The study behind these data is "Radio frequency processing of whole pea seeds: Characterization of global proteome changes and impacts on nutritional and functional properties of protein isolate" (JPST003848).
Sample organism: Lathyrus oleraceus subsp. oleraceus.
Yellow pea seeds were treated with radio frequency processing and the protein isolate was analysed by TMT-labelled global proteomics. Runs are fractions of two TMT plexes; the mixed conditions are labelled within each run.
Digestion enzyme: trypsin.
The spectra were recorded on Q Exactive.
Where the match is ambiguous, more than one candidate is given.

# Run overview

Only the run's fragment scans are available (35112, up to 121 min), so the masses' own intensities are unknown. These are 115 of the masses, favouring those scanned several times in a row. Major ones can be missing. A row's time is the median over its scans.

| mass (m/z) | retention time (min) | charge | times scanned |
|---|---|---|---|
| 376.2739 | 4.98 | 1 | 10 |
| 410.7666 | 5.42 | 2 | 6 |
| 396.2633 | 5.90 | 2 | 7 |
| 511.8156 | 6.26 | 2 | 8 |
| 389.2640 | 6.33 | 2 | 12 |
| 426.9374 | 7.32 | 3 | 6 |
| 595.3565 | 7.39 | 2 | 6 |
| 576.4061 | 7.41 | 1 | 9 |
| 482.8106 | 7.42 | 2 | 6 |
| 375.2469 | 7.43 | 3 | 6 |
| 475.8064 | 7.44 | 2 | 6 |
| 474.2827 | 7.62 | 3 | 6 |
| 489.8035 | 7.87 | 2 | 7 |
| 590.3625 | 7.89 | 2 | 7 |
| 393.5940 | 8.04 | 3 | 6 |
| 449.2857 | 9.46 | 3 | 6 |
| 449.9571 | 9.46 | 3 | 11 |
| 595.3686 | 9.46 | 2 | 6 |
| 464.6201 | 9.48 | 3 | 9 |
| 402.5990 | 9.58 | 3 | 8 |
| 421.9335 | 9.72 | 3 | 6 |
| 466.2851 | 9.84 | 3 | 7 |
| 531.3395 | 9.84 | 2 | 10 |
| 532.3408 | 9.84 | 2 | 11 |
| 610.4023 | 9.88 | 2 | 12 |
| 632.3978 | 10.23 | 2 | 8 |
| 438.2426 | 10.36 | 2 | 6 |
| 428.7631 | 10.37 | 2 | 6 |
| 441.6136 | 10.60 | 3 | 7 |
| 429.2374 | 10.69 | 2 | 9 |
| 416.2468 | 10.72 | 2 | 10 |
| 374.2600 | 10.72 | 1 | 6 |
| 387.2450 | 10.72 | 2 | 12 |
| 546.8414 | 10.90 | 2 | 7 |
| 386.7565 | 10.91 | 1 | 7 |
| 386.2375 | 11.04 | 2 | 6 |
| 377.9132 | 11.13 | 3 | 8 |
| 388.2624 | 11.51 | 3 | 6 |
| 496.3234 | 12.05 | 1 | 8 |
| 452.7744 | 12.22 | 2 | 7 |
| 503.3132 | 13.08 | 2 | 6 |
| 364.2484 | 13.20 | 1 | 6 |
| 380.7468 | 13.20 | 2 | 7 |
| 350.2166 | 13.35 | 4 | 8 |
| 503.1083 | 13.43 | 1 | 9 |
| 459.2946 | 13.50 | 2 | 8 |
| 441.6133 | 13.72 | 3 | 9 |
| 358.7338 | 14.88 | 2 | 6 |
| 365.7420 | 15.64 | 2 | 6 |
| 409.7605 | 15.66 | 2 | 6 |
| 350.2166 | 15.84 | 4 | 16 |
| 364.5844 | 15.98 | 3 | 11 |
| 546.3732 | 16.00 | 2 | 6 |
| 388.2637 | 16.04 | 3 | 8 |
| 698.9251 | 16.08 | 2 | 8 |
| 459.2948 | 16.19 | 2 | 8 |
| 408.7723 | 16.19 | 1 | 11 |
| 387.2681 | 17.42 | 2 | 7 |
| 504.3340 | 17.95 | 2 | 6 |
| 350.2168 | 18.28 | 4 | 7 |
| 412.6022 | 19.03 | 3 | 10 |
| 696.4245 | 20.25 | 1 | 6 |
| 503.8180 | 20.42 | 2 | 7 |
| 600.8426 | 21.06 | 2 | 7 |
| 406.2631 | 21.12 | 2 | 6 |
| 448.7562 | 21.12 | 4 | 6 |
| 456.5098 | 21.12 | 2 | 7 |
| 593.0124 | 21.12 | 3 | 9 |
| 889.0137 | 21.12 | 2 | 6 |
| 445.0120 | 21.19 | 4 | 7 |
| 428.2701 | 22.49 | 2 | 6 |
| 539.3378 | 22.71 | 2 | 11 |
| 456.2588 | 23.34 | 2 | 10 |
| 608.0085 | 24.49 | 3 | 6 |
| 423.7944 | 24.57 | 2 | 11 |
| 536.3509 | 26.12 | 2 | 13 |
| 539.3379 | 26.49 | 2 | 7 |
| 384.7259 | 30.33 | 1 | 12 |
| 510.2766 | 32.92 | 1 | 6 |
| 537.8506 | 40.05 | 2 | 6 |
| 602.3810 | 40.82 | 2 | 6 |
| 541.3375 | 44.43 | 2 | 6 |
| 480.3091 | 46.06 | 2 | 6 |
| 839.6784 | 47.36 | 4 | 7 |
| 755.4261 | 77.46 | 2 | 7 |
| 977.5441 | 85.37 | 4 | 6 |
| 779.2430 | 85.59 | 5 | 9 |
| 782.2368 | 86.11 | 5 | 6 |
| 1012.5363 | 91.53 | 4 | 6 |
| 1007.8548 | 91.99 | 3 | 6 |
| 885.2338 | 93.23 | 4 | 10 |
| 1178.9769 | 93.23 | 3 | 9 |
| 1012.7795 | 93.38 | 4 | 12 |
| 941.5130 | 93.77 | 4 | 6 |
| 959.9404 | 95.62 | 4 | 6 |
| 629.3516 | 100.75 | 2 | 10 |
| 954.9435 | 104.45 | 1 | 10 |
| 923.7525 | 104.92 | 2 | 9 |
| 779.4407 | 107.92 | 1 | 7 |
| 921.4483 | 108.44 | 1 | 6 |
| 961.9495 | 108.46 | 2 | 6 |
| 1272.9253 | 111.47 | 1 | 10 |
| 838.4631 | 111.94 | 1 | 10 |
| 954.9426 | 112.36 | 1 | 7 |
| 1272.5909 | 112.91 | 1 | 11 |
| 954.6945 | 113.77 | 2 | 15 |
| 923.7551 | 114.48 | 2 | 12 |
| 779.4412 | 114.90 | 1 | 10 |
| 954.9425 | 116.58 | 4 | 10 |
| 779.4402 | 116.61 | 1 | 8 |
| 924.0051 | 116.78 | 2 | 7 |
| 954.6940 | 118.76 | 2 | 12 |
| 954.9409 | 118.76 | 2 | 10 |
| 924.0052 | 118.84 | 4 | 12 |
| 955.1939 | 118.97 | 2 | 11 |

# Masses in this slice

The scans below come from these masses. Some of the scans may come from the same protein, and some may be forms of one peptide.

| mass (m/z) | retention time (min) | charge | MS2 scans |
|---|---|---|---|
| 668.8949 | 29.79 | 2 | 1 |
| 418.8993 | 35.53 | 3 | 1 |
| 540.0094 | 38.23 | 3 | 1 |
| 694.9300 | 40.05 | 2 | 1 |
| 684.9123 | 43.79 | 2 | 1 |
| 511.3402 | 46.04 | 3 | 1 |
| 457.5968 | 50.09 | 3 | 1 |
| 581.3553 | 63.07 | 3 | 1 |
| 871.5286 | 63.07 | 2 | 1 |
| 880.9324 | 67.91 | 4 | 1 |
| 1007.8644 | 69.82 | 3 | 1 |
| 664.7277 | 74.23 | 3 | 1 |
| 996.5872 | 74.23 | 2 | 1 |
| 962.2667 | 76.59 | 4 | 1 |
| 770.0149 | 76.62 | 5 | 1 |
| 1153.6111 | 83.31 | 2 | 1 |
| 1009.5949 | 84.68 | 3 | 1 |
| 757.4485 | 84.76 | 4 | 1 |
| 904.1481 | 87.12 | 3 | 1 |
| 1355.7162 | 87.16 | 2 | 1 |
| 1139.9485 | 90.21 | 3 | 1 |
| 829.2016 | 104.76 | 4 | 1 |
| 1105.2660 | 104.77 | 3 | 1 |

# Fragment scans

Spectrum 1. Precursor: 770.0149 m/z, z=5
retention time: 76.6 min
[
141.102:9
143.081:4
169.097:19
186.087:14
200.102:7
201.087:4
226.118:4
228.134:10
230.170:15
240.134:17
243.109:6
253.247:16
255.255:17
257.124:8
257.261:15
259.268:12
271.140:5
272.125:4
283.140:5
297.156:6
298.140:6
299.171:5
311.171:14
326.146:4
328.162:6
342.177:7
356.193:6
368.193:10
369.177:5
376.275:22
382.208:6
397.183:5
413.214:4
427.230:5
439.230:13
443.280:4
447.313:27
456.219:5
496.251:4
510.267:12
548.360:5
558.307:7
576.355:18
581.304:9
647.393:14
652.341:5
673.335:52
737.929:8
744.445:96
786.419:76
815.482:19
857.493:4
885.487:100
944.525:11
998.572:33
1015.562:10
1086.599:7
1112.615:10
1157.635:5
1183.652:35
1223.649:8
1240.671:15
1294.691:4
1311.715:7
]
Rank 1: (tmt)-NVDDLVLNAGAAGGAAVVSAGGAAPAAAGAAAAEAPAEAK(tmt) [very high, 99%]
Protein: 60S acidic ribosomal protein P1 (KIW84_052253, A0A9D5AEN7)
Fragment annotation:
141.102  AP-CO internal
143.081  AA internal
169.097  AP internal
186.087  NA internal
200.102  AGA internal
201.087  AE internal
228.134  LN internal
230.170  tag ion
240.134  AAP internal
243.109  NAG internal
257.124  GAAG internal
271.140  AGAA internal
272.125  AAE internal
297.156  GAAP internal
298.140  EAP internal
299.171  LNA internal
311.171  AAPA internal
356.193  LNAG internal
368.193  PAAAG internal
369.177  AEAP internal
376.275  y1
439.230  PAAAGA internal
443.280  b2
447.313  y2
558.307  b3
576.355  y3
647.393  y4
673.335  b4
744.445  y5
786.419  b5
815.482  y6
857.493  a6
885.487  b6
944.525  y7
998.572  b7
1015.562  y8
1086.599  y9
1112.615  b8
1157.635  y10
1183.652  b9
1223.649  b10-NH3
1240.671  b10
1294.691  b11-NH3
1311.715  b11

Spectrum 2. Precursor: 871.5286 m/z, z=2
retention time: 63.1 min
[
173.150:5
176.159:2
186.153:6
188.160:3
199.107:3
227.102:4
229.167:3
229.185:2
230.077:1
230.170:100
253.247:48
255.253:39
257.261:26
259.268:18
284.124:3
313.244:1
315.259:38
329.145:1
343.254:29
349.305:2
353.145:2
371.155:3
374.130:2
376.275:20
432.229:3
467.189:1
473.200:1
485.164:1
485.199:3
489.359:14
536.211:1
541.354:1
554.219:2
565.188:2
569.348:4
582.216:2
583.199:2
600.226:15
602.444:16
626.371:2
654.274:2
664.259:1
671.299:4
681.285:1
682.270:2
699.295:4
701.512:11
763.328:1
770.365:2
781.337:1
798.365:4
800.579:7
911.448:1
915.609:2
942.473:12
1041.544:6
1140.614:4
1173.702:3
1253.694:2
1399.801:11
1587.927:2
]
Rank 1: (tmt)-IPEGSNDVVLLK(tmt) [very high, 99%]
Protein: Enoyl reductase (ER) domain-containing protein (KIW84_046206, A0A9D4XLA9)
Fragment annotation:
230.170  tag ion
284.124  PEG internal
315.259  a1
329.145  NDV internal
343.254  b1
371.155  PEGS internal
374.130  GSND internal
376.275  y1
485.199  PEGSN internal
489.359  y2
541.354  a3
569.348  b3
600.226  PEGSND internal
602.444  y3
626.371  b4
701.512  y4
800.579  y5
915.609  y6
942.473  b7
1041.544  b8
1140.614  b9
1173.702  y9
1253.694  b10
1399.801  y11

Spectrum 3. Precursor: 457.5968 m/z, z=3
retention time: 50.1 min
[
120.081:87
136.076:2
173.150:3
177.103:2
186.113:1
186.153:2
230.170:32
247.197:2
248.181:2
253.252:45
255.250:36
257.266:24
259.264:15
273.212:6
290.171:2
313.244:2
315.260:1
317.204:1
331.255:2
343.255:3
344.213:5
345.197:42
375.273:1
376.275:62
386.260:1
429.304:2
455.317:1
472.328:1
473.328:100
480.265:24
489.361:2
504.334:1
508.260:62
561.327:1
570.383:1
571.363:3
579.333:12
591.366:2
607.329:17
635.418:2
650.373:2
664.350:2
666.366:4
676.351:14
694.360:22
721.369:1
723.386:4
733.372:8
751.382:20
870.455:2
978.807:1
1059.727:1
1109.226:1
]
Rank 1: (tmt)-DYVSGFPK(tmt) [very high, 99%]
Protein: Enoyl reductase (ER) domain-containing protein (KIW84_046206, A0A9D4XLA9)
Fragment annotation:
120.081  imm(F)
136.076  imm(Y)
230.170  tag ion
317.204  a1
345.197  b1
376.275  y1
455.317  y2-H2O
473.328  y2
480.265  a2
508.260  b2
579.333  a3
607.329  b3
666.366  a4
676.351  b4-H2O
694.360  b4
723.386  a5
733.372  b5-H2O
751.382  b5

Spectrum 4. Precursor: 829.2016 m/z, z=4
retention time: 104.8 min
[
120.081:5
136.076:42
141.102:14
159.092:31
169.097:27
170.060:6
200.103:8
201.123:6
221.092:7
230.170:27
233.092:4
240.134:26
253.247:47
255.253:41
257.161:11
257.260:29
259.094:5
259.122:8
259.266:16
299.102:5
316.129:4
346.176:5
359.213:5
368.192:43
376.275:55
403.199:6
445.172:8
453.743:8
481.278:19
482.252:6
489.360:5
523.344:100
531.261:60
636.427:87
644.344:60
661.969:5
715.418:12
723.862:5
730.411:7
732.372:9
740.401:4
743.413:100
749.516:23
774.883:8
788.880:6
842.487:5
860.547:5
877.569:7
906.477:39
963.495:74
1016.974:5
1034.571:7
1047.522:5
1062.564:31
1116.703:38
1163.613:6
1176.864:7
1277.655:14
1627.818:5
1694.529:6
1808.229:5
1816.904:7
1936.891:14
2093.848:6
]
Rank 1: (tmt)-EGDLVYGVTNWEEYSLIPAAQIIFK(tmt) [very high, 99%]
Protein: Enoyl reductase (ER) domain-containing protein (KIW84_046206, A0A9D4XLA9)
Fragment annotation:
120.081  imm(F)
136.076  imm(Y)
141.102  PA-CO internal
159.092  imm(W)
169.097  PA internal
200.103  AQ internal
201.123  VT internal
221.092  YG internal
230.170  tag ion
240.134  PAA internal
259.094  EE internal
316.129  WE internal
359.213  b1
368.192  PAAQ internal
376.275  y1
445.172  WEE internal
481.278  PAAQI internal
523.344  y2
531.261  b3
636.427  y3
644.344  b4
715.418  a5
743.413  b5
749.516  y4
860.547  y5-NH3
877.569  y5
906.477  b6
963.495  b7
1034.571  a8
1062.564  b8
1116.703  y8
1163.613  b9
1277.655  b10

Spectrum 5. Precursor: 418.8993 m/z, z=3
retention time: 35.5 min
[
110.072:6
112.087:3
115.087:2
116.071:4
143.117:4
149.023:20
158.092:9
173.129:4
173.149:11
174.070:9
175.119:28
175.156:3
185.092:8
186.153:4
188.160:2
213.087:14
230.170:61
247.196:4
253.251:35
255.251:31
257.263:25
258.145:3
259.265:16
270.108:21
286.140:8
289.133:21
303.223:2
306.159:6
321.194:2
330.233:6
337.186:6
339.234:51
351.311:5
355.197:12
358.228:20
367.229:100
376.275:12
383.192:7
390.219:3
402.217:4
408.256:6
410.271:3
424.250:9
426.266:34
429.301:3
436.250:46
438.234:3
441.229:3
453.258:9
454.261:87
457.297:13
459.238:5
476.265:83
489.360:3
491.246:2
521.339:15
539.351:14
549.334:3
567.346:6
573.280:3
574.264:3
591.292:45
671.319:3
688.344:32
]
Rank 1: (tmt)-HSLPDGLMR [very high, 99%]
Protein: Adenosylhomocysteinase (KIW84_052966, A0A9D4WQ43)
Fragment annotation:
110.072  imm(H)
112.087  imm(R-NH3)
158.092  y1-NH3
175.119  y1
185.092  PD-CO internal
213.087  PD internal
230.170  tag ion
270.108  PDG internal
286.140  DGL internal
289.133  y2-NH3
306.159  y2
339.234  a1
367.229  b1
383.192  LPDG internal
390.219  b5^2
402.217  y3-NH3
426.266  a2
436.250  b2-H2O
454.261  b2
459.238  y4-NH3
476.265  y4
539.351  a3
549.334  b3-H2O
567.346  b3
573.280  y5-H2O
574.264  y5-NH3
591.292  y5
671.319  y6-NH3
688.344  y6

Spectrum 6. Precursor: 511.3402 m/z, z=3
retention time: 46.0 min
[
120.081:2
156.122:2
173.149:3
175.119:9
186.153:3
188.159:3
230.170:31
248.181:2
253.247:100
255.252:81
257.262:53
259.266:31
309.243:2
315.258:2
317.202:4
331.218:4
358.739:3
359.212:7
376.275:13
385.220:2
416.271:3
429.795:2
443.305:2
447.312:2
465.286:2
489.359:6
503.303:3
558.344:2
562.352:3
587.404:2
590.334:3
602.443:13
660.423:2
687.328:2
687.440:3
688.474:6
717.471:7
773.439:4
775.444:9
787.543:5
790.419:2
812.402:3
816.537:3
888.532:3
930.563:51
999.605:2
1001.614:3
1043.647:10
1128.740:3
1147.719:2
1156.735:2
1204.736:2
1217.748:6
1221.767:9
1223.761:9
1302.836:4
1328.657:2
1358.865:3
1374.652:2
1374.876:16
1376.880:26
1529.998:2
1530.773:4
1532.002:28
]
Rank 1: (tmt)-EK(tmt)VDLLK(tmt) [very high, 99%]
Protein: Enoyl reductase (ER) domain-containing protein (KIW84_046206, A0A9D4XLA9)
Fragment annotation:
230.170  tag ion
331.218  a1
358.739  b2^2
359.212  b1
376.275  y1
489.359  y2
587.404  y6^2
602.443  y3
688.474  a2
717.471  y4
787.543  a3
816.537  y5
930.563  b4
1043.647  b5
1128.740  a6
1156.735  b6
1532.002  prec

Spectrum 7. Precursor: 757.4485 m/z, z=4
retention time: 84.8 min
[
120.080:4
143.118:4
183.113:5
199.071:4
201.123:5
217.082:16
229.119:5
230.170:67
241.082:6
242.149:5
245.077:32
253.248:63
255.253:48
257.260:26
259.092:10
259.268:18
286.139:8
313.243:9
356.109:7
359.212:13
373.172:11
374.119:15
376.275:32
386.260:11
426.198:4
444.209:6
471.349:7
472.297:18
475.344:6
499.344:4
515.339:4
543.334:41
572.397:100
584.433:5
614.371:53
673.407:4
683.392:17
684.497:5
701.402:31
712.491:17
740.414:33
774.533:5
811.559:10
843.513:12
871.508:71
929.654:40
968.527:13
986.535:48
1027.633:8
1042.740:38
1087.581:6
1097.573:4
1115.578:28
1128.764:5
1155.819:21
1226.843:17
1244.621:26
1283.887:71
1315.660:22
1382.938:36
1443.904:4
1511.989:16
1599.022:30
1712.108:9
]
Rank 1: (tmt)-ELAASGIDEEALSEVGAILK(tmt)PVK(tmt) [very high, 99%]
Protein: NADP-dependent oxidoreductase domain-containing protein (KIW84_072694, A0A9D4ZWC9)
Fragment annotation:
183.113  LS-H2O internal
199.071  SE-H2O internal
201.123  LS internal
217.082  SE internal
229.119  ID internal
230.170  tag ion
241.082  EE-H2O internal
242.149  GAI internal
245.077  DE internal
259.092  EE internal
286.139  GID internal
356.109  DEE-H2O internal
359.212  b1
373.172  SGID internal
374.119  DEE internal
376.275  y1
471.349  LK(tmt) internal
472.297  b2
475.344  y2
515.339  a3
543.334  b3
572.397  y3
584.433  ILK(tmt) internal
614.371  b4
673.407  a5
683.392  b5-H2O
701.402  b5
740.414  b6-H2O
843.513  a7
871.508  b7
929.654  y4
968.527  b8-H2O
986.535  b8
1042.740  y5
1087.581  a9
1097.573  b9-H2O
1115.578  b9
1155.819  y6
1244.621  b10
1283.887  y8
1315.660  b11
1382.938  y9
1511.989  y10
1599.022  y11
1712.108  y12

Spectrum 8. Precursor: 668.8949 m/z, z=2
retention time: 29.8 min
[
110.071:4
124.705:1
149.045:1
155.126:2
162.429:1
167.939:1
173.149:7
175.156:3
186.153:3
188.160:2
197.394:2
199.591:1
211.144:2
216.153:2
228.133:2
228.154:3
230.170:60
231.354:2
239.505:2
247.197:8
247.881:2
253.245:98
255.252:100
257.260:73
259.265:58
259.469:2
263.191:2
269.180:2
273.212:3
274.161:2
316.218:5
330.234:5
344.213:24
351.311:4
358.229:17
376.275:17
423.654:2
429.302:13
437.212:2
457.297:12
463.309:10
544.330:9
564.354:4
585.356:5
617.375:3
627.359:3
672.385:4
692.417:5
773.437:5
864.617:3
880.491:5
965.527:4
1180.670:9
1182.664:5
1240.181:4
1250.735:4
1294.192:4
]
Rank 1: (tmt)-NLSTQTSK(tmt) [very high, 99%]
Protein: Polyadenylate-binding protein rbp45 (KIW84_040192, A0A9D4X9B6)
Fragment annotation:
230.170  tag ion
316.218  a1
344.213  b1
376.275  y1
429.302  a2
457.297  b2
463.309  y2
544.330  b3
564.354  y3
627.359  b4-H2O
692.417  y4
773.437  b5
880.491  y6

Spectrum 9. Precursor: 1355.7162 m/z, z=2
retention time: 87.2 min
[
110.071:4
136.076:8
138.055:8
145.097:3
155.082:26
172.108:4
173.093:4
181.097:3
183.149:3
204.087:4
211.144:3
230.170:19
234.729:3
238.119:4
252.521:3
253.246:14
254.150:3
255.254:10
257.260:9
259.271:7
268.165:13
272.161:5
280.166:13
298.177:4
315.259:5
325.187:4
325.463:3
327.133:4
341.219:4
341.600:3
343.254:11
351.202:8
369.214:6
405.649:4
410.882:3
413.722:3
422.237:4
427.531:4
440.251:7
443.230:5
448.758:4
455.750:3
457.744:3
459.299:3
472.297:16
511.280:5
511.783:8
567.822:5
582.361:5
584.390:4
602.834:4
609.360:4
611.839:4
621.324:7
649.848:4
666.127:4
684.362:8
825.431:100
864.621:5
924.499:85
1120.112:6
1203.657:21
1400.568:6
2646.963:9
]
Rank 1: (tmt)-IEHTDVPLSYYTGILGTPGLTAY [high, 90%]
Protein: Enoyl reductase (ER) domain-containing protein (KIW84_046206, A0A9D4XLA9)
Fragment annotation:
110.071  imm(H)
136.076  imm(Y)
145.097  TA-CO internal
155.082  PG internal
173.093  TA internal
183.149  PL-CO internal
211.144  PL internal
230.170  tag ion
254.150  TGI-H2O internal
268.165  PGL internal
272.161  TGI internal
280.166  PLS-H2O internal
298.177  PLS internal
315.259  a1
327.133  YY internal
341.219  GILG internal
343.254  b1
369.214  LGTP internal
440.251  PGLTA internal
472.297  b2
609.360  b3
621.324  y6
825.431  b5
924.499  b6
1203.657  b9-H2O

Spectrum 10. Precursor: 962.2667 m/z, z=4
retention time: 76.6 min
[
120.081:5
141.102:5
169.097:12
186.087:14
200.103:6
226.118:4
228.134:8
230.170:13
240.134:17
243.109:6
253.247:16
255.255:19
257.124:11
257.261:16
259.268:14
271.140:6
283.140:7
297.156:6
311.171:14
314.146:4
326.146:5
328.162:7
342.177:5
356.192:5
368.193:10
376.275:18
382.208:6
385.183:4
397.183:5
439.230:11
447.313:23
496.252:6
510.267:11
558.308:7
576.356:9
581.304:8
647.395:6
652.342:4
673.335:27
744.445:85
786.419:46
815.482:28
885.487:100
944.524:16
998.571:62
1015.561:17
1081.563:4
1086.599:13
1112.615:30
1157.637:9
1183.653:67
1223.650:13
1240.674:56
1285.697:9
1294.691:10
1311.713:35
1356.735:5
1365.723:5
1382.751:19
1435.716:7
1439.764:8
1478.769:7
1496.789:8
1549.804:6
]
Same neutral mass as scan 1, at another charge and at about the same time. Shared peaks include that scan's y3, y4, y5, y6, y7, y8, y9 and y10.
Rank 1: (tmt)-NVDDLVLNAGAAGGAAVVSAGGAAPAAAGAAAAEAPAEAK(tmt) [very high, 99%]
Protein: 60S acidic ribosomal protein P1 (KIW84_052253, A0A9D5AEN7)
Fragment annotation:
141.102  AP-CO internal
169.097  AP internal
186.087  NA internal
200.103  AGA internal
228.134  LN internal
230.170  tag ion
240.134  AAP internal
243.109  NAG internal
257.124  GAAG internal
271.140  AGAA internal
297.156  GAAP internal
311.171  AAPA internal
314.146  NAGA internal
356.192  LNAG internal
368.193  PAAAG internal
376.275  y1
439.230  PAAAGA internal
447.313  y2
558.308  b3
576.356  y3
647.395  y4
673.335  b4
744.445  y5
786.419  b5
815.482  y6
885.487  b6
944.524  y7
998.571  b7
1015.561  y8
1086.599  y9
1112.615  b8
1157.637  y10
1183.653  b9
1223.650  b10-NH3
1240.674  b10
1285.697  y12
1294.691  b11-NH3
1311.713  b11
1356.735  y13
1365.723  b12-NH3
1382.751  b12
1439.764  b13
1478.769  b14-H2O
1496.789  b14
1549.804  b15-H2O

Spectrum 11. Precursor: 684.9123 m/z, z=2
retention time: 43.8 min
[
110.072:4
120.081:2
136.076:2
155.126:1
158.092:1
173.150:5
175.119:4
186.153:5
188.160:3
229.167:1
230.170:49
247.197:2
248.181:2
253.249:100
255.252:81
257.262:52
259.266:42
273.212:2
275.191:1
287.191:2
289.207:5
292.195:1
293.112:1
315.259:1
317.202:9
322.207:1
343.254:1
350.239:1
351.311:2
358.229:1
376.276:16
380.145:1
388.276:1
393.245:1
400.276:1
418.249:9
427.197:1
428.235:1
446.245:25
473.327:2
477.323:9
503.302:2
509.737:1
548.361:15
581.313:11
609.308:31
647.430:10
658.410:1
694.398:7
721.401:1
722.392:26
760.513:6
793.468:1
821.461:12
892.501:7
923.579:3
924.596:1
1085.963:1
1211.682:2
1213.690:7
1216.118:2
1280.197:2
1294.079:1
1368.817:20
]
Rank 1: (tmt)-SEYIVATK(tmt) [very high, 99%]
Protein: NADP-dependent oxidoreductase domain-containing protein (KIW84_072694, A0A9D4ZWC9)
Fragment annotation:
136.076  imm(Y)
230.170  tag ion
289.207  a1
317.202  b1
376.276  y1
418.249  a2
428.235  b2-H2O
446.245  b2
477.323  y2
548.361  y3
581.313  a3
609.308  b3
647.430  y4
694.398  a4
722.392  b4
760.513  y5
793.468  a5
821.461  b5
892.501  b6
923.579  y6
1368.817  prec

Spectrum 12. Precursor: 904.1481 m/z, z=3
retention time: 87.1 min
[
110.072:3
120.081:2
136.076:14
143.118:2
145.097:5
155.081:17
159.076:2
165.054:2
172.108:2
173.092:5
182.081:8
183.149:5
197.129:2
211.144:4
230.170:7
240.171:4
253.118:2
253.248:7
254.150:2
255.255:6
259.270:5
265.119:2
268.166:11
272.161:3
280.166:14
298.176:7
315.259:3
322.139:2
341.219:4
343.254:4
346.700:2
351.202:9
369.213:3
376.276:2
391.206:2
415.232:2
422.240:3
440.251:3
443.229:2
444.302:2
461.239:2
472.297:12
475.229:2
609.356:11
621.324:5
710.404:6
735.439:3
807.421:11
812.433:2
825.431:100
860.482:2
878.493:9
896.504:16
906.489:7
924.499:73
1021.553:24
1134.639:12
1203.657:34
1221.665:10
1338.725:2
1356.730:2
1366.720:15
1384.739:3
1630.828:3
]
Same neutral mass as scan 9, at another charge and at about the same time. The peaks in common include that scan's b1, b2, b3, b5, b6 and y6.
Rank 1: (tmt)-IEHTDVPLSYYTGILGTPGLTAY [very high, 99%]
Protein: Enoyl reductase (ER) domain-containing protein (KIW84_046206, A0A9D4XLA9)
Fragment annotation:
110.072  imm(H)
136.076  imm(Y)
145.097  TA-CO internal
155.081  PG internal
159.076  TG internal
173.092  TA internal
182.081  y1
183.149  PL-CO internal
197.129  VP internal
211.144  PL internal
230.170  tag ion
253.118  y2
254.150  TGI-H2O internal
265.119  YT internal
268.166  PGL internal
272.161  TGI internal
280.166  PLS-H2O internal
298.176  PLS internal
315.259  a1
322.139  YTG internal
341.219  GILG internal
343.254  b1
346.700  b4-H2O^2
369.213  LGTP internal
440.251  PGLTA internal
444.302  a2
461.239  PLSY internal
472.297  b2
609.356  b3
621.324  y6
710.404  b4
807.421  b5-H2O
825.431  b5
896.504  a6
906.489  b6-H2O
924.499  b6
1021.553  b7
1134.639  b8
1203.657  b9-H2O
1221.665  b9
1356.730  a10
1366.720  b10-H2O
1384.739  b10
1630.828  b12-H2O

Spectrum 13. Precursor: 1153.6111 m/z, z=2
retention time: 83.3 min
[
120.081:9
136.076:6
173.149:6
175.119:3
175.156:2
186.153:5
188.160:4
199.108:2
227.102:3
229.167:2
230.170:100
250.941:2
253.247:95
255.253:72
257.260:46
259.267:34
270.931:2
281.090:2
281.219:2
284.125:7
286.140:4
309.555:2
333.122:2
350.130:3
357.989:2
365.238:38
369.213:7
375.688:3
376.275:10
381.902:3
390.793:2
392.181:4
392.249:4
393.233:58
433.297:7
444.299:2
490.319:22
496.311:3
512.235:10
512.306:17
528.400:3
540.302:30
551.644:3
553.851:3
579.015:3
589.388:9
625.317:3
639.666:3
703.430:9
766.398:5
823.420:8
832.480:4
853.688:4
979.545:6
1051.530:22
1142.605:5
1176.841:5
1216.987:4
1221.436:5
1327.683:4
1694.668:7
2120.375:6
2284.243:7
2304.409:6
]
Rank 1: (tmt)-YFPEGIDIYFENVGGK(tmt) [very high, 99%]
Protein: Enoyl reductase (ER) domain-containing protein (KIW84_046206, A0A9D4XLA9)
Fragment annotation:
120.081  imm(F)
136.076  imm(Y)
230.170  tag ion
284.125  PEG internal
286.140  GID internal
365.238  a1
376.275  y1
392.181  DIY internal
393.233  b1
433.297  y2
490.319  y3
512.235  PEGID internal
512.306  a2
540.302  b2
589.388  y4
625.317  PEGIDI internal
703.430  y5
766.398  b4
823.420  b5
832.480  y6
979.545  y7
1051.530  b7
1142.605  y8
1327.683  b9

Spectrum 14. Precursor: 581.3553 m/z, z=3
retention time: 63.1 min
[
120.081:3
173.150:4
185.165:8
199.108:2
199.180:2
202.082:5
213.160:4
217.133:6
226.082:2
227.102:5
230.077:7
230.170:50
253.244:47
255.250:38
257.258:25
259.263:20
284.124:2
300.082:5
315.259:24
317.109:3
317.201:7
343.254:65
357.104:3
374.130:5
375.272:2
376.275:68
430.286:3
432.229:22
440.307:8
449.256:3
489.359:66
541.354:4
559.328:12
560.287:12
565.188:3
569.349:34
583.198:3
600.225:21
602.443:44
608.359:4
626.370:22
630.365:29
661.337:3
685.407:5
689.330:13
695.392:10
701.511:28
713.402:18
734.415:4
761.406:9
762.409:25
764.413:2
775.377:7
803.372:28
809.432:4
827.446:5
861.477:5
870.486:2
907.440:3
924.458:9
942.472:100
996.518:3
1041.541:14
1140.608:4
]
The same neutral mass as scan 2, at another charge and at about the same time. The peaks in common include that scan's b4, b7, b8, b9, y1, y2, y3 and y4.
Rank 1: (tmt)-IPEGSNDVVLLK(tmt) [very high, 99%]
Protein: Enoyl reductase (ER) domain-containing protein (KIW84_046206, A0A9D4XLA9)
Fragment annotation:
185.165  VL-CO internal
199.108  PE-CO internal
202.082  SN internal
213.160  VL internal
227.102  PE internal
230.077  ND internal
230.170  tag ion
284.124  PEG internal
315.259  a1
317.109  SND internal
343.254  b1
374.130  GSND internal
376.275  y1
440.307  b2
489.359  y2
541.354  a3
569.349  b3
600.225  PEGSND internal
602.443  y3
608.359  b4-H2O
626.370  b4
685.407  a5
695.392  b5-H2O
701.511  y4
713.402  b5
809.432  b6-H2O
827.446  b6
924.458  b7-H2O
942.472  b7
1041.541  b8
1140.608  b9

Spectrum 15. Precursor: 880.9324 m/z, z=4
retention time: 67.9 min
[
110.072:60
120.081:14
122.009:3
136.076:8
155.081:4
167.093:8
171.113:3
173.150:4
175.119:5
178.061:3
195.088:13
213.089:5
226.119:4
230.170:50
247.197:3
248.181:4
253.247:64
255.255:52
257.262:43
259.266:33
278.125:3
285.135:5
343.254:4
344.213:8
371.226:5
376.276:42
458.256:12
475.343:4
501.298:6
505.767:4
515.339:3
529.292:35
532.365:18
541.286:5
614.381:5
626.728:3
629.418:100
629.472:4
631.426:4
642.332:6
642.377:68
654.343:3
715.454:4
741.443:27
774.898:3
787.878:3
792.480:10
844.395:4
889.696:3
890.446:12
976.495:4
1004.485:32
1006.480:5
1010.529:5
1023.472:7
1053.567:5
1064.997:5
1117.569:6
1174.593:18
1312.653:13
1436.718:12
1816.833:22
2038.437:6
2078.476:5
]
Rank 1: [+229.1629]-NNAIVC[+45.9877]NIGHFDNEIDM[+15.9949]HGLETYPGVK[+229.1629] [high, 90%]
Protein: Adenosylhomocysteinase (KIW84_052966, A0A9D4WQ43)
Fragment annotation:
110.072  imm(H)
120.081  imm(F)
136.076  imm(Y)
155.081  PG internal
167.093  GH-CO internal
171.113  IG internal
195.088  GH internal
230.170  tag ion
285.135  HF internal
344.213  b1
376.276  y1
458.256  b2
475.343  y2
501.298  a3
515.339  y3-NH3
529.292  b3
532.365  y3
614.381  a4
629.418  y4
642.377  b4
741.443  b5
792.480  y5
844.395  b13^2
890.446  b6
976.495  a7
1004.485  b7
1117.569  b8
1174.593  b9
1816.833  b14

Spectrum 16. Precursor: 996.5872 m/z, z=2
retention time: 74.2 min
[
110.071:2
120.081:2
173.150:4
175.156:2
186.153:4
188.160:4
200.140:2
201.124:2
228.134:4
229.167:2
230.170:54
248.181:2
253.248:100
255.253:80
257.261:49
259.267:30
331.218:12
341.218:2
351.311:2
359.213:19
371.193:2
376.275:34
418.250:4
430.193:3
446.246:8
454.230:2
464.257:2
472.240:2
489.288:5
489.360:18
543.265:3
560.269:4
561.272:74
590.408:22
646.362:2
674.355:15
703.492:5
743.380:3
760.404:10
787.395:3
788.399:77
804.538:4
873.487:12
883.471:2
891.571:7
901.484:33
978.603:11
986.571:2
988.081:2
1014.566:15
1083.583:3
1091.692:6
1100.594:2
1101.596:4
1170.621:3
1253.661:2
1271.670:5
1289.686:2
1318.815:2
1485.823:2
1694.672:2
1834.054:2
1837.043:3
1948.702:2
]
Rank 1: (tmt)-ESDLNIISSTITLK(tmt) [very high, 99%]
Protein: Enoyl reductase (ER) domain-containing protein (KIW84_046206, A0A9D4XLA9)
Fragment annotation:
200.140  LN-CO internal
201.124  IS internal
228.134  LN internal
230.170  tag ion
331.218  a1
341.218  LNI internal
359.213  b1
376.275  y1
418.250  a2
430.193  SDLN internal
446.246  b2
489.360  y2
543.265  b3-H2O
561.272  b3
590.408  y3
646.362  a4
674.355  b4
703.492  y4
760.404  a5
788.399  b5
804.538  y5
873.487  a6
883.471  b6-H2O
891.571  y6
901.484  b6
978.603  y7
986.571  a7
988.081  prec-NH3^2
1014.566  b7
1083.583  b8-H2O
1091.692  y8
1101.596  b8
1170.621  b9-H2O
1271.670  b10-H2O
1289.686  b10
1318.815  y10

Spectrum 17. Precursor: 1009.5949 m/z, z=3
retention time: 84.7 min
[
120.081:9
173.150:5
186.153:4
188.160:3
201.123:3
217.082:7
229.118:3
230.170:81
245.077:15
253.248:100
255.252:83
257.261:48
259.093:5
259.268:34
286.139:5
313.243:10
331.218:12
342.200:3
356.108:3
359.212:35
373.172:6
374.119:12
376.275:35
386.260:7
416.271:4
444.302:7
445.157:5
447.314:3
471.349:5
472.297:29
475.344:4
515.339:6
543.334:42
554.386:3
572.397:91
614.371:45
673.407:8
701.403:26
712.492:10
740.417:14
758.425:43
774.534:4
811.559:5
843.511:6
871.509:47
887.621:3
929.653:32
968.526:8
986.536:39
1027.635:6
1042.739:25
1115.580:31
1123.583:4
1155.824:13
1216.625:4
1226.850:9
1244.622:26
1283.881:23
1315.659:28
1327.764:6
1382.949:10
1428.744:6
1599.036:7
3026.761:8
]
Same neutral mass as scan 7, at another charge and at about the same time. Shared peaks include scan 7's y2, y3, y4, y5, y6, y8, y9 and y11.
Rank 1: (tmt)-ELAASGIDEEALSEVGAILK(tmt)PVK(tmt) [very high, 99%]
Protein: NADP-dependent oxidoreductase domain-containing protein (KIW84_072694, A0A9D4ZWC9)
Fragment annotation:
201.123  LS internal
217.082  SE internal
229.118  ID internal
230.170  tag ion
245.077  DE internal
259.093  EE internal
286.139  GID internal
331.218  a1
356.108  DEE-H2O internal
359.212  b1
373.172  SGID internal
374.119  DEE internal
376.275  y1
444.302  a2
445.157  DEEA internal
471.349  LK(tmt) internal
472.297  b2
475.344  y2
515.339  a3
543.334  b3
554.386  y3-H2O
572.397  y3
614.371  b4
673.407  a5
701.403  b5
740.417  b6-H2O
758.425  b6
843.511  a7
871.509  b7
929.653  y4
968.526  b8-H2O
986.536  b8
1042.739  y5
1115.580  b9
1155.824  y6
1216.625  a10
1226.850  y7
1244.622  b10
1283.881  y8
1315.659  b11
1382.949  y9
1428.744  b12
1599.036  y11
3026.761  prec

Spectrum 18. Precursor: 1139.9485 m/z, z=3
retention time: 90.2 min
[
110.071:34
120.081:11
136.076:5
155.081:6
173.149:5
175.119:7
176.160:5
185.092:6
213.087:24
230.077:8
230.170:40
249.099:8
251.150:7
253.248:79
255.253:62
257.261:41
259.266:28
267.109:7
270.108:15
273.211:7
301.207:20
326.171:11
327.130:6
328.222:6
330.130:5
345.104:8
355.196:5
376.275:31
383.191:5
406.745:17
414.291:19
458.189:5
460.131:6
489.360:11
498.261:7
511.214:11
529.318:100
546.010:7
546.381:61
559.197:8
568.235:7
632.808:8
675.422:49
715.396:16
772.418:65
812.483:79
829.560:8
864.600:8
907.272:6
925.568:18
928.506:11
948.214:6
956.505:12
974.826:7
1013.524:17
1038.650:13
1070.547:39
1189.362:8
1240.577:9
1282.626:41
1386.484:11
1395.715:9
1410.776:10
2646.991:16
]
Rank 1: (tmt)-ALDWGPSGGPDLIVDDGGDVTLLIHEGLK(tmt) [very high, 99%]
Protein: Adenosylhomocysteinase (KIW84_052966, A0A9D4WQ43)
Fragment annotation:
110.071  imm(H)
155.081  GP internal
185.092  PS internal
213.087  PD internal
230.077  DGG internal
230.170  tag ion
249.099  HE-H2O internal
251.150  IH internal
267.109  HE internal
270.108  GPD internal
273.211  a1
301.207  b1
326.171  PDL internal
327.130  GGPD internal
328.222  TLL internal
330.130  VDD internal
345.104  DDGG internal
376.275  y1
383.191  GPDL internal
406.745  y5^2
414.291  b2
489.360  y2
511.214  PSGGPD internal
529.318  b3
546.381  y3
675.422  y4
715.396  b4
772.418  b5
812.483  y5
925.568  y6
928.506  a7
956.505  b7
1013.524  b8
1038.650  y7
1070.547  b9
1282.626  b11
1395.715  b12

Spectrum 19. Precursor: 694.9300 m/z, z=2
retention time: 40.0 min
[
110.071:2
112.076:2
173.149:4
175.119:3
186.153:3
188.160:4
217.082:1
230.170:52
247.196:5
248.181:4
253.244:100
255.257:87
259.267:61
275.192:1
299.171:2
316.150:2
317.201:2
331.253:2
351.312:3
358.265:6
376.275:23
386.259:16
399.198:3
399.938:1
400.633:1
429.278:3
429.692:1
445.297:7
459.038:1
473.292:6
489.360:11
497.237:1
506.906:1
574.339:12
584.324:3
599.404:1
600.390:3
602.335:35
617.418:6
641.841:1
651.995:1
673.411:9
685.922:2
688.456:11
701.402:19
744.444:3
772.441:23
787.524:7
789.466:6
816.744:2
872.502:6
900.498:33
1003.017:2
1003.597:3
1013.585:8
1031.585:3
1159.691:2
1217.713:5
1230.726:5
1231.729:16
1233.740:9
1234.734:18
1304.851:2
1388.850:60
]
Rank 1: DK(tmt)EVAQLK(tmt) [very high, 99%]
Protein: indole-3-glycerol-phosphate synthase (KIW84_020963, A0A9D5B8N4)
Fragment annotation:
230.170  tag ion
299.171  VAQ internal
358.265  y1-H2O
376.275  y1
445.297  a2
473.292  b2
489.360  y2
574.339  a3
584.324  b3-H2O
599.404  y3-H2O
600.390  y3-NH3
602.335  b3
617.418  y3
673.411  a4
685.922  prec-H2O^2
688.456  y4
701.402  b4
744.444  a5
772.441  b5
787.524  y5
872.502  a6
900.498  b6
1013.585  b7
1388.850  prec

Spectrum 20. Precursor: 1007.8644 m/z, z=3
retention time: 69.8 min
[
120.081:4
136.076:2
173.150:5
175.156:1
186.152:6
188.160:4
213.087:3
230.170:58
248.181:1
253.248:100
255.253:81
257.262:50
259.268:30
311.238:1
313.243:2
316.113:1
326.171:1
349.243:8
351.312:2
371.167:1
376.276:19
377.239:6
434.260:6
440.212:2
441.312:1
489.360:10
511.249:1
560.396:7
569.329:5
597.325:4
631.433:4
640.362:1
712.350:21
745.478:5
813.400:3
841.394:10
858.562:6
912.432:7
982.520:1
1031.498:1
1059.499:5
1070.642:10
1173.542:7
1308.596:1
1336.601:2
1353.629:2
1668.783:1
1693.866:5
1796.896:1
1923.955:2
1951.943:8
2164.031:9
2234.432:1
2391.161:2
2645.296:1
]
Rank 1: (tmt)-FGYDEAFNYK(tmt)EEPDLNAALK(tmt) [very high, 99%]
Protein: Enoyl reductase (ER) domain-containing protein (KIW84_046206, A0A9D4XLA9)
Fragment annotation:
120.081  imm(F)
136.076  imm(Y)
230.170  tag ion
316.113  DEA internal
326.171  PDL internal
349.243  a1
376.276  y1
377.239  b1
434.260  b2
440.212  PDLN internal
489.360  y2
511.249  PDLNA internal
560.396  y3
569.329  a3
597.325  b3
631.433  y4
712.350  b4
745.478  y5
813.400  a5
841.394  b5
858.562  y6
912.432  b6
1031.498  a7
1059.499  b7
1070.642  y8
1173.542  b8
1336.601  b9
1693.866  b10
1923.955  a12
1951.943  b12
2164.031  b14
2391.161  b16

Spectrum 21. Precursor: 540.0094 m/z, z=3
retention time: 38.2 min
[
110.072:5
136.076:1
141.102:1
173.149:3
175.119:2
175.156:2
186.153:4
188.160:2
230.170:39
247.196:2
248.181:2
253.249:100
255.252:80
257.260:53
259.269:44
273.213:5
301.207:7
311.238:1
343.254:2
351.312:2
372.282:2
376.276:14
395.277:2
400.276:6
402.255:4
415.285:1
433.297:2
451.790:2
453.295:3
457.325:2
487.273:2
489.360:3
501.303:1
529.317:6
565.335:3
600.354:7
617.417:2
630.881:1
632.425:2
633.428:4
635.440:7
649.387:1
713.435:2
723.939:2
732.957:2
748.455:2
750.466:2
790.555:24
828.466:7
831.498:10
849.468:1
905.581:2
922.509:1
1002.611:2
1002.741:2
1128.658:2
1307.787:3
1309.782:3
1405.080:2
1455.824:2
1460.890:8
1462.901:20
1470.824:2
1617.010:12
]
Rank 1: (tmt)-DK(tmt)EVAQLK(tmt) [low, 50%] / (tmt)-ADLDK(tmt)LAGK(tmt) [very low, 25%]
Protein: indole-3-glycerol-phosphate synthase (KIW84_020963, A0A9D5B8N4), if the peptide is right
Fragment annotation for the first candidate:
230.170  tag ion
376.276  y1
489.360  y2
501.303  b5^2
565.335  b6^2
617.417  y3
831.498  b3

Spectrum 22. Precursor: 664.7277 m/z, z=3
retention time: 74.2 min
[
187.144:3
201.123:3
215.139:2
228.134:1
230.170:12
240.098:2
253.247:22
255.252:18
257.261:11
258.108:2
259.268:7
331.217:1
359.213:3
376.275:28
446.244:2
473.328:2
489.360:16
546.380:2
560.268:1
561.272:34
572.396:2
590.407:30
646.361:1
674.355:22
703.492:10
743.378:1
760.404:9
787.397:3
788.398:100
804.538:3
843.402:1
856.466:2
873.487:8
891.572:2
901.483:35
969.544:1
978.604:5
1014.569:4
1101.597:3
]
The same neutral mass as scan 16, in a different charge state and at about the same time. Recurring here: scan 16's b8, y1, y2, y3, y4, y5, y6 and y7.
Rank 1: (tmt)-ESDLNIISSTITLK(tmt) [very high, 99%]
Protein: Enoyl reductase (ER) domain-containing protein (KIW84_046206, A0A9D4XLA9)
Fragment annotation:
187.144  TI-CO internal
201.123  IS internal
215.139  TI internal
228.134  LN internal
230.170  tag ion
331.217  a1
359.213  b1
376.275  y1
446.244  b2
489.360  y2
561.272  b3
572.396  y3-H2O
590.407  y3
646.361  a4
674.355  b4
703.492  y4
760.404  a5
788.398  b5
804.538  y5
873.487  a6
891.572  y6
901.483  b6
978.604  y7
1014.569  b7
1101.597  b8

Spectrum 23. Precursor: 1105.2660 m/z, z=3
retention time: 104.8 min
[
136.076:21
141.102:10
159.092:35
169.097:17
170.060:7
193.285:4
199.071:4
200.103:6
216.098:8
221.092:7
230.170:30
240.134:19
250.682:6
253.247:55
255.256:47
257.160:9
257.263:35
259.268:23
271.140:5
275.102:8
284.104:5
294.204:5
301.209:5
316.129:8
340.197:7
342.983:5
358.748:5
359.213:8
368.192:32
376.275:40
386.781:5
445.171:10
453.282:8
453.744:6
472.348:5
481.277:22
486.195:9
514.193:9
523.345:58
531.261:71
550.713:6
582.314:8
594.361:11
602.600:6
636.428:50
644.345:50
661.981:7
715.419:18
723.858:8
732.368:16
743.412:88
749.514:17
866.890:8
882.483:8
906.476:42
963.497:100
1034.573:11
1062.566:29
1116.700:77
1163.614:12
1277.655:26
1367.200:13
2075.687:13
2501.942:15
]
The same neutral mass as scan 4, at another charge and at about the same time. Shared peaks include scan 4's b8, b9, b10, y1, y2, y3, y4 and y8.
Rank 1: (tmt)-EGDLVYGVTNWEEYSLIPAAQIIFK(tmt) [very high, 99%]
Protein: Enoyl reductase (ER) domain-containing protein (KIW84_046206, A0A9D4XLA9)
Fragment annotation:
136.076  imm(Y)
141.102  PA-CO internal
159.092  imm(W)
169.097  PA internal
200.103  AQ internal
216.098  TN internal
221.092  YG internal
230.170  tag ion
240.134  PAA internal
271.140  AAQ internal
316.129  WE internal
359.213  b1
368.192  PAAQ internal
376.275  y1
445.171  WEE internal
481.277  PAAQI internal
523.345  y2
531.261  b3
594.361  PAAQII internal
636.428  y3
644.345  b4
715.419  a5
743.412  b5
749.514  y4
906.476  b6
963.497  b7
1034.573  a8
1062.566  b8
1116.700  y8
1163.614  b9
1277.655  b10

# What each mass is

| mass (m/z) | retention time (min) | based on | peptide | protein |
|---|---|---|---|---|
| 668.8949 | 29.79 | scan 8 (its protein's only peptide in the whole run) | (tmt)-NLSTQTSK(tmt) | Polyadenylate-binding protein rbp45 (A0A9D4X9B6) (rests on one peptide) |
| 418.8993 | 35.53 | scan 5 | (tmt)-HSLPDGLMR | Adenosylhomocysteinase (A0A9D4WQ43) |
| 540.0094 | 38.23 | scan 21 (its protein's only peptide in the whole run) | (tmt)-DK(tmt)EVAQLK(tmt) (only a guess) | indole-3-glycerol-phosphate synthase (A0A9D5B8N4), if the peptide is right (rests on one peptide) |
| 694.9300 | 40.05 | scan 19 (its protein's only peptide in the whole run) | DK(tmt)EVAQLK(tmt) | indole-3-glycerol-phosphate synthase (A0A9D5B8N4) (rests on one peptide) |
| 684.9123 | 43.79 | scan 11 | (tmt)-SEYIVATK(tmt) | NADP-dependent oxidoreductase domain-containing protein (A0A9D4ZWC9) |
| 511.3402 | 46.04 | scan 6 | (tmt)-EK(tmt)VDLLK(tmt) | Enoyl reductase (ER) domain-containing protein (A0A9D4XLA9) |
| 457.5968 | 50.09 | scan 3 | (tmt)-DYVSGFPK(tmt) | Enoyl reductase (ER) domain-containing protein (A0A9D4XLA9) |
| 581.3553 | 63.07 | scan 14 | (tmt)-IPEGSNDVVLLK(tmt) | Enoyl reductase (ER) domain-containing protein (A0A9D4XLA9) |
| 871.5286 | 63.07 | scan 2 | (tmt)-IPEGSNDVVLLK(tmt) | Enoyl reductase (ER) domain-containing protein (A0A9D4XLA9) |
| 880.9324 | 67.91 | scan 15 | [+229.1629]-NNAIVC[+45.9877]NIGHFDNEIDM[+15.9949]HGLETYPGVK[+229.1629] | Adenosylhomocysteinase (A0A9D4WQ43) |
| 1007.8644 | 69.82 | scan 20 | (tmt)-FGYDEAFNYK(tmt)EEPDLNAALK(tmt) | Enoyl reductase (ER) domain-containing protein (A0A9D4XLA9) |
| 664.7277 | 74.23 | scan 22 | (tmt)-ESDLNIISSTITLK(tmt) | Enoyl reductase (ER) domain-containing protein (A0A9D4XLA9) |
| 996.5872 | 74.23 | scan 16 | (tmt)-ESDLNIISSTITLK(tmt) | Enoyl reductase (ER) domain-containing protein (A0A9D4XLA9) |
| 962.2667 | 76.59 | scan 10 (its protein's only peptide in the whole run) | (tmt)-NVDDLVLNAGAAGGAAVVSAGGAAPAAAGAAAAEAPAEAK(tmt) | 60S acidic ribosomal protein P1 (A0A9D5AEN7) (rests on one peptide) |
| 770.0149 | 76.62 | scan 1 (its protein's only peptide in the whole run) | (tmt)-NVDDLVLNAGAAGGAAVVSAGGAAPAAAGAAAAEAPAEAK(tmt) | 60S acidic ribosomal protein P1 (A0A9D5AEN7) (rests on one peptide) |
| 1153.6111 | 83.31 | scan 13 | (tmt)-YFPEGIDIYFENVGGK(tmt) | Enoyl reductase (ER) domain-containing protein (A0A9D4XLA9) |
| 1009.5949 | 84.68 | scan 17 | (tmt)-ELAASGIDEEALSEVGAILK(tmt)PVK(tmt) | NADP-dependent oxidoreductase domain-containing protein (A0A9D4ZWC9) |
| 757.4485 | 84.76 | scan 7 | (tmt)-ELAASGIDEEALSEVGAILK(tmt)PVK(tmt) | NADP-dependent oxidoreductase domain-containing protein (A0A9D4ZWC9) |
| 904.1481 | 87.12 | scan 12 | (tmt)-IEHTDVPLSYYTGILGTPGLTAY | Enoyl reductase (ER) domain-containing protein (A0A9D4XLA9) |
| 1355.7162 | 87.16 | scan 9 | (tmt)-IEHTDVPLSYYTGILGTPGLTAY | Enoyl reductase (ER) domain-containing protein (A0A9D4XLA9) |
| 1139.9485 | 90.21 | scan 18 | (tmt)-ALDWGPSGGPDLIVDDGGDVTLLIHEGLK(tmt) | Adenosylhomocysteinase (A0A9D4WQ43) |
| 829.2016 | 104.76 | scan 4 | (tmt)-EGDLVYGVTNWEEYSLIPAAQIIFK(tmt) | Enoyl reductase (ER) domain-containing protein (A0A9D4XLA9) |
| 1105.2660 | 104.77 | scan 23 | (tmt)-EGDLVYGVTNWEEYSLIPAAQIIFK(tmt) | Enoyl reductase (ER) domain-containing protein (A0A9D4XLA9) |

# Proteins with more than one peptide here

- Scans 2, 3, 4, 6, 9, 12, 13, 14, 16, 20, 22 and 23: 8 peptides of Enoyl reductase (ER) domain-containing protein (KIW84_046206, A0A9D4XLA9). These scans cover residues 13-46, 96-143, 190-196, 199-218 and 220-235 of its 344 residues.
- Scans 5, 15 and 18: 3 peptides of Adenosylhomocysteinase (KIW84_052966, A0A9D4WQ43). These scans cover residues 124-152, 246-254 and 341-367 of its 485 residues.
- Scans 7, 11 and 17: 2 peptides of NADP-dependent oxidoreductase domain-containing protein (KIW84_072694, A0A9D4ZWC9). These scans cover residues 80-87 and 286-308 of its 317 residues.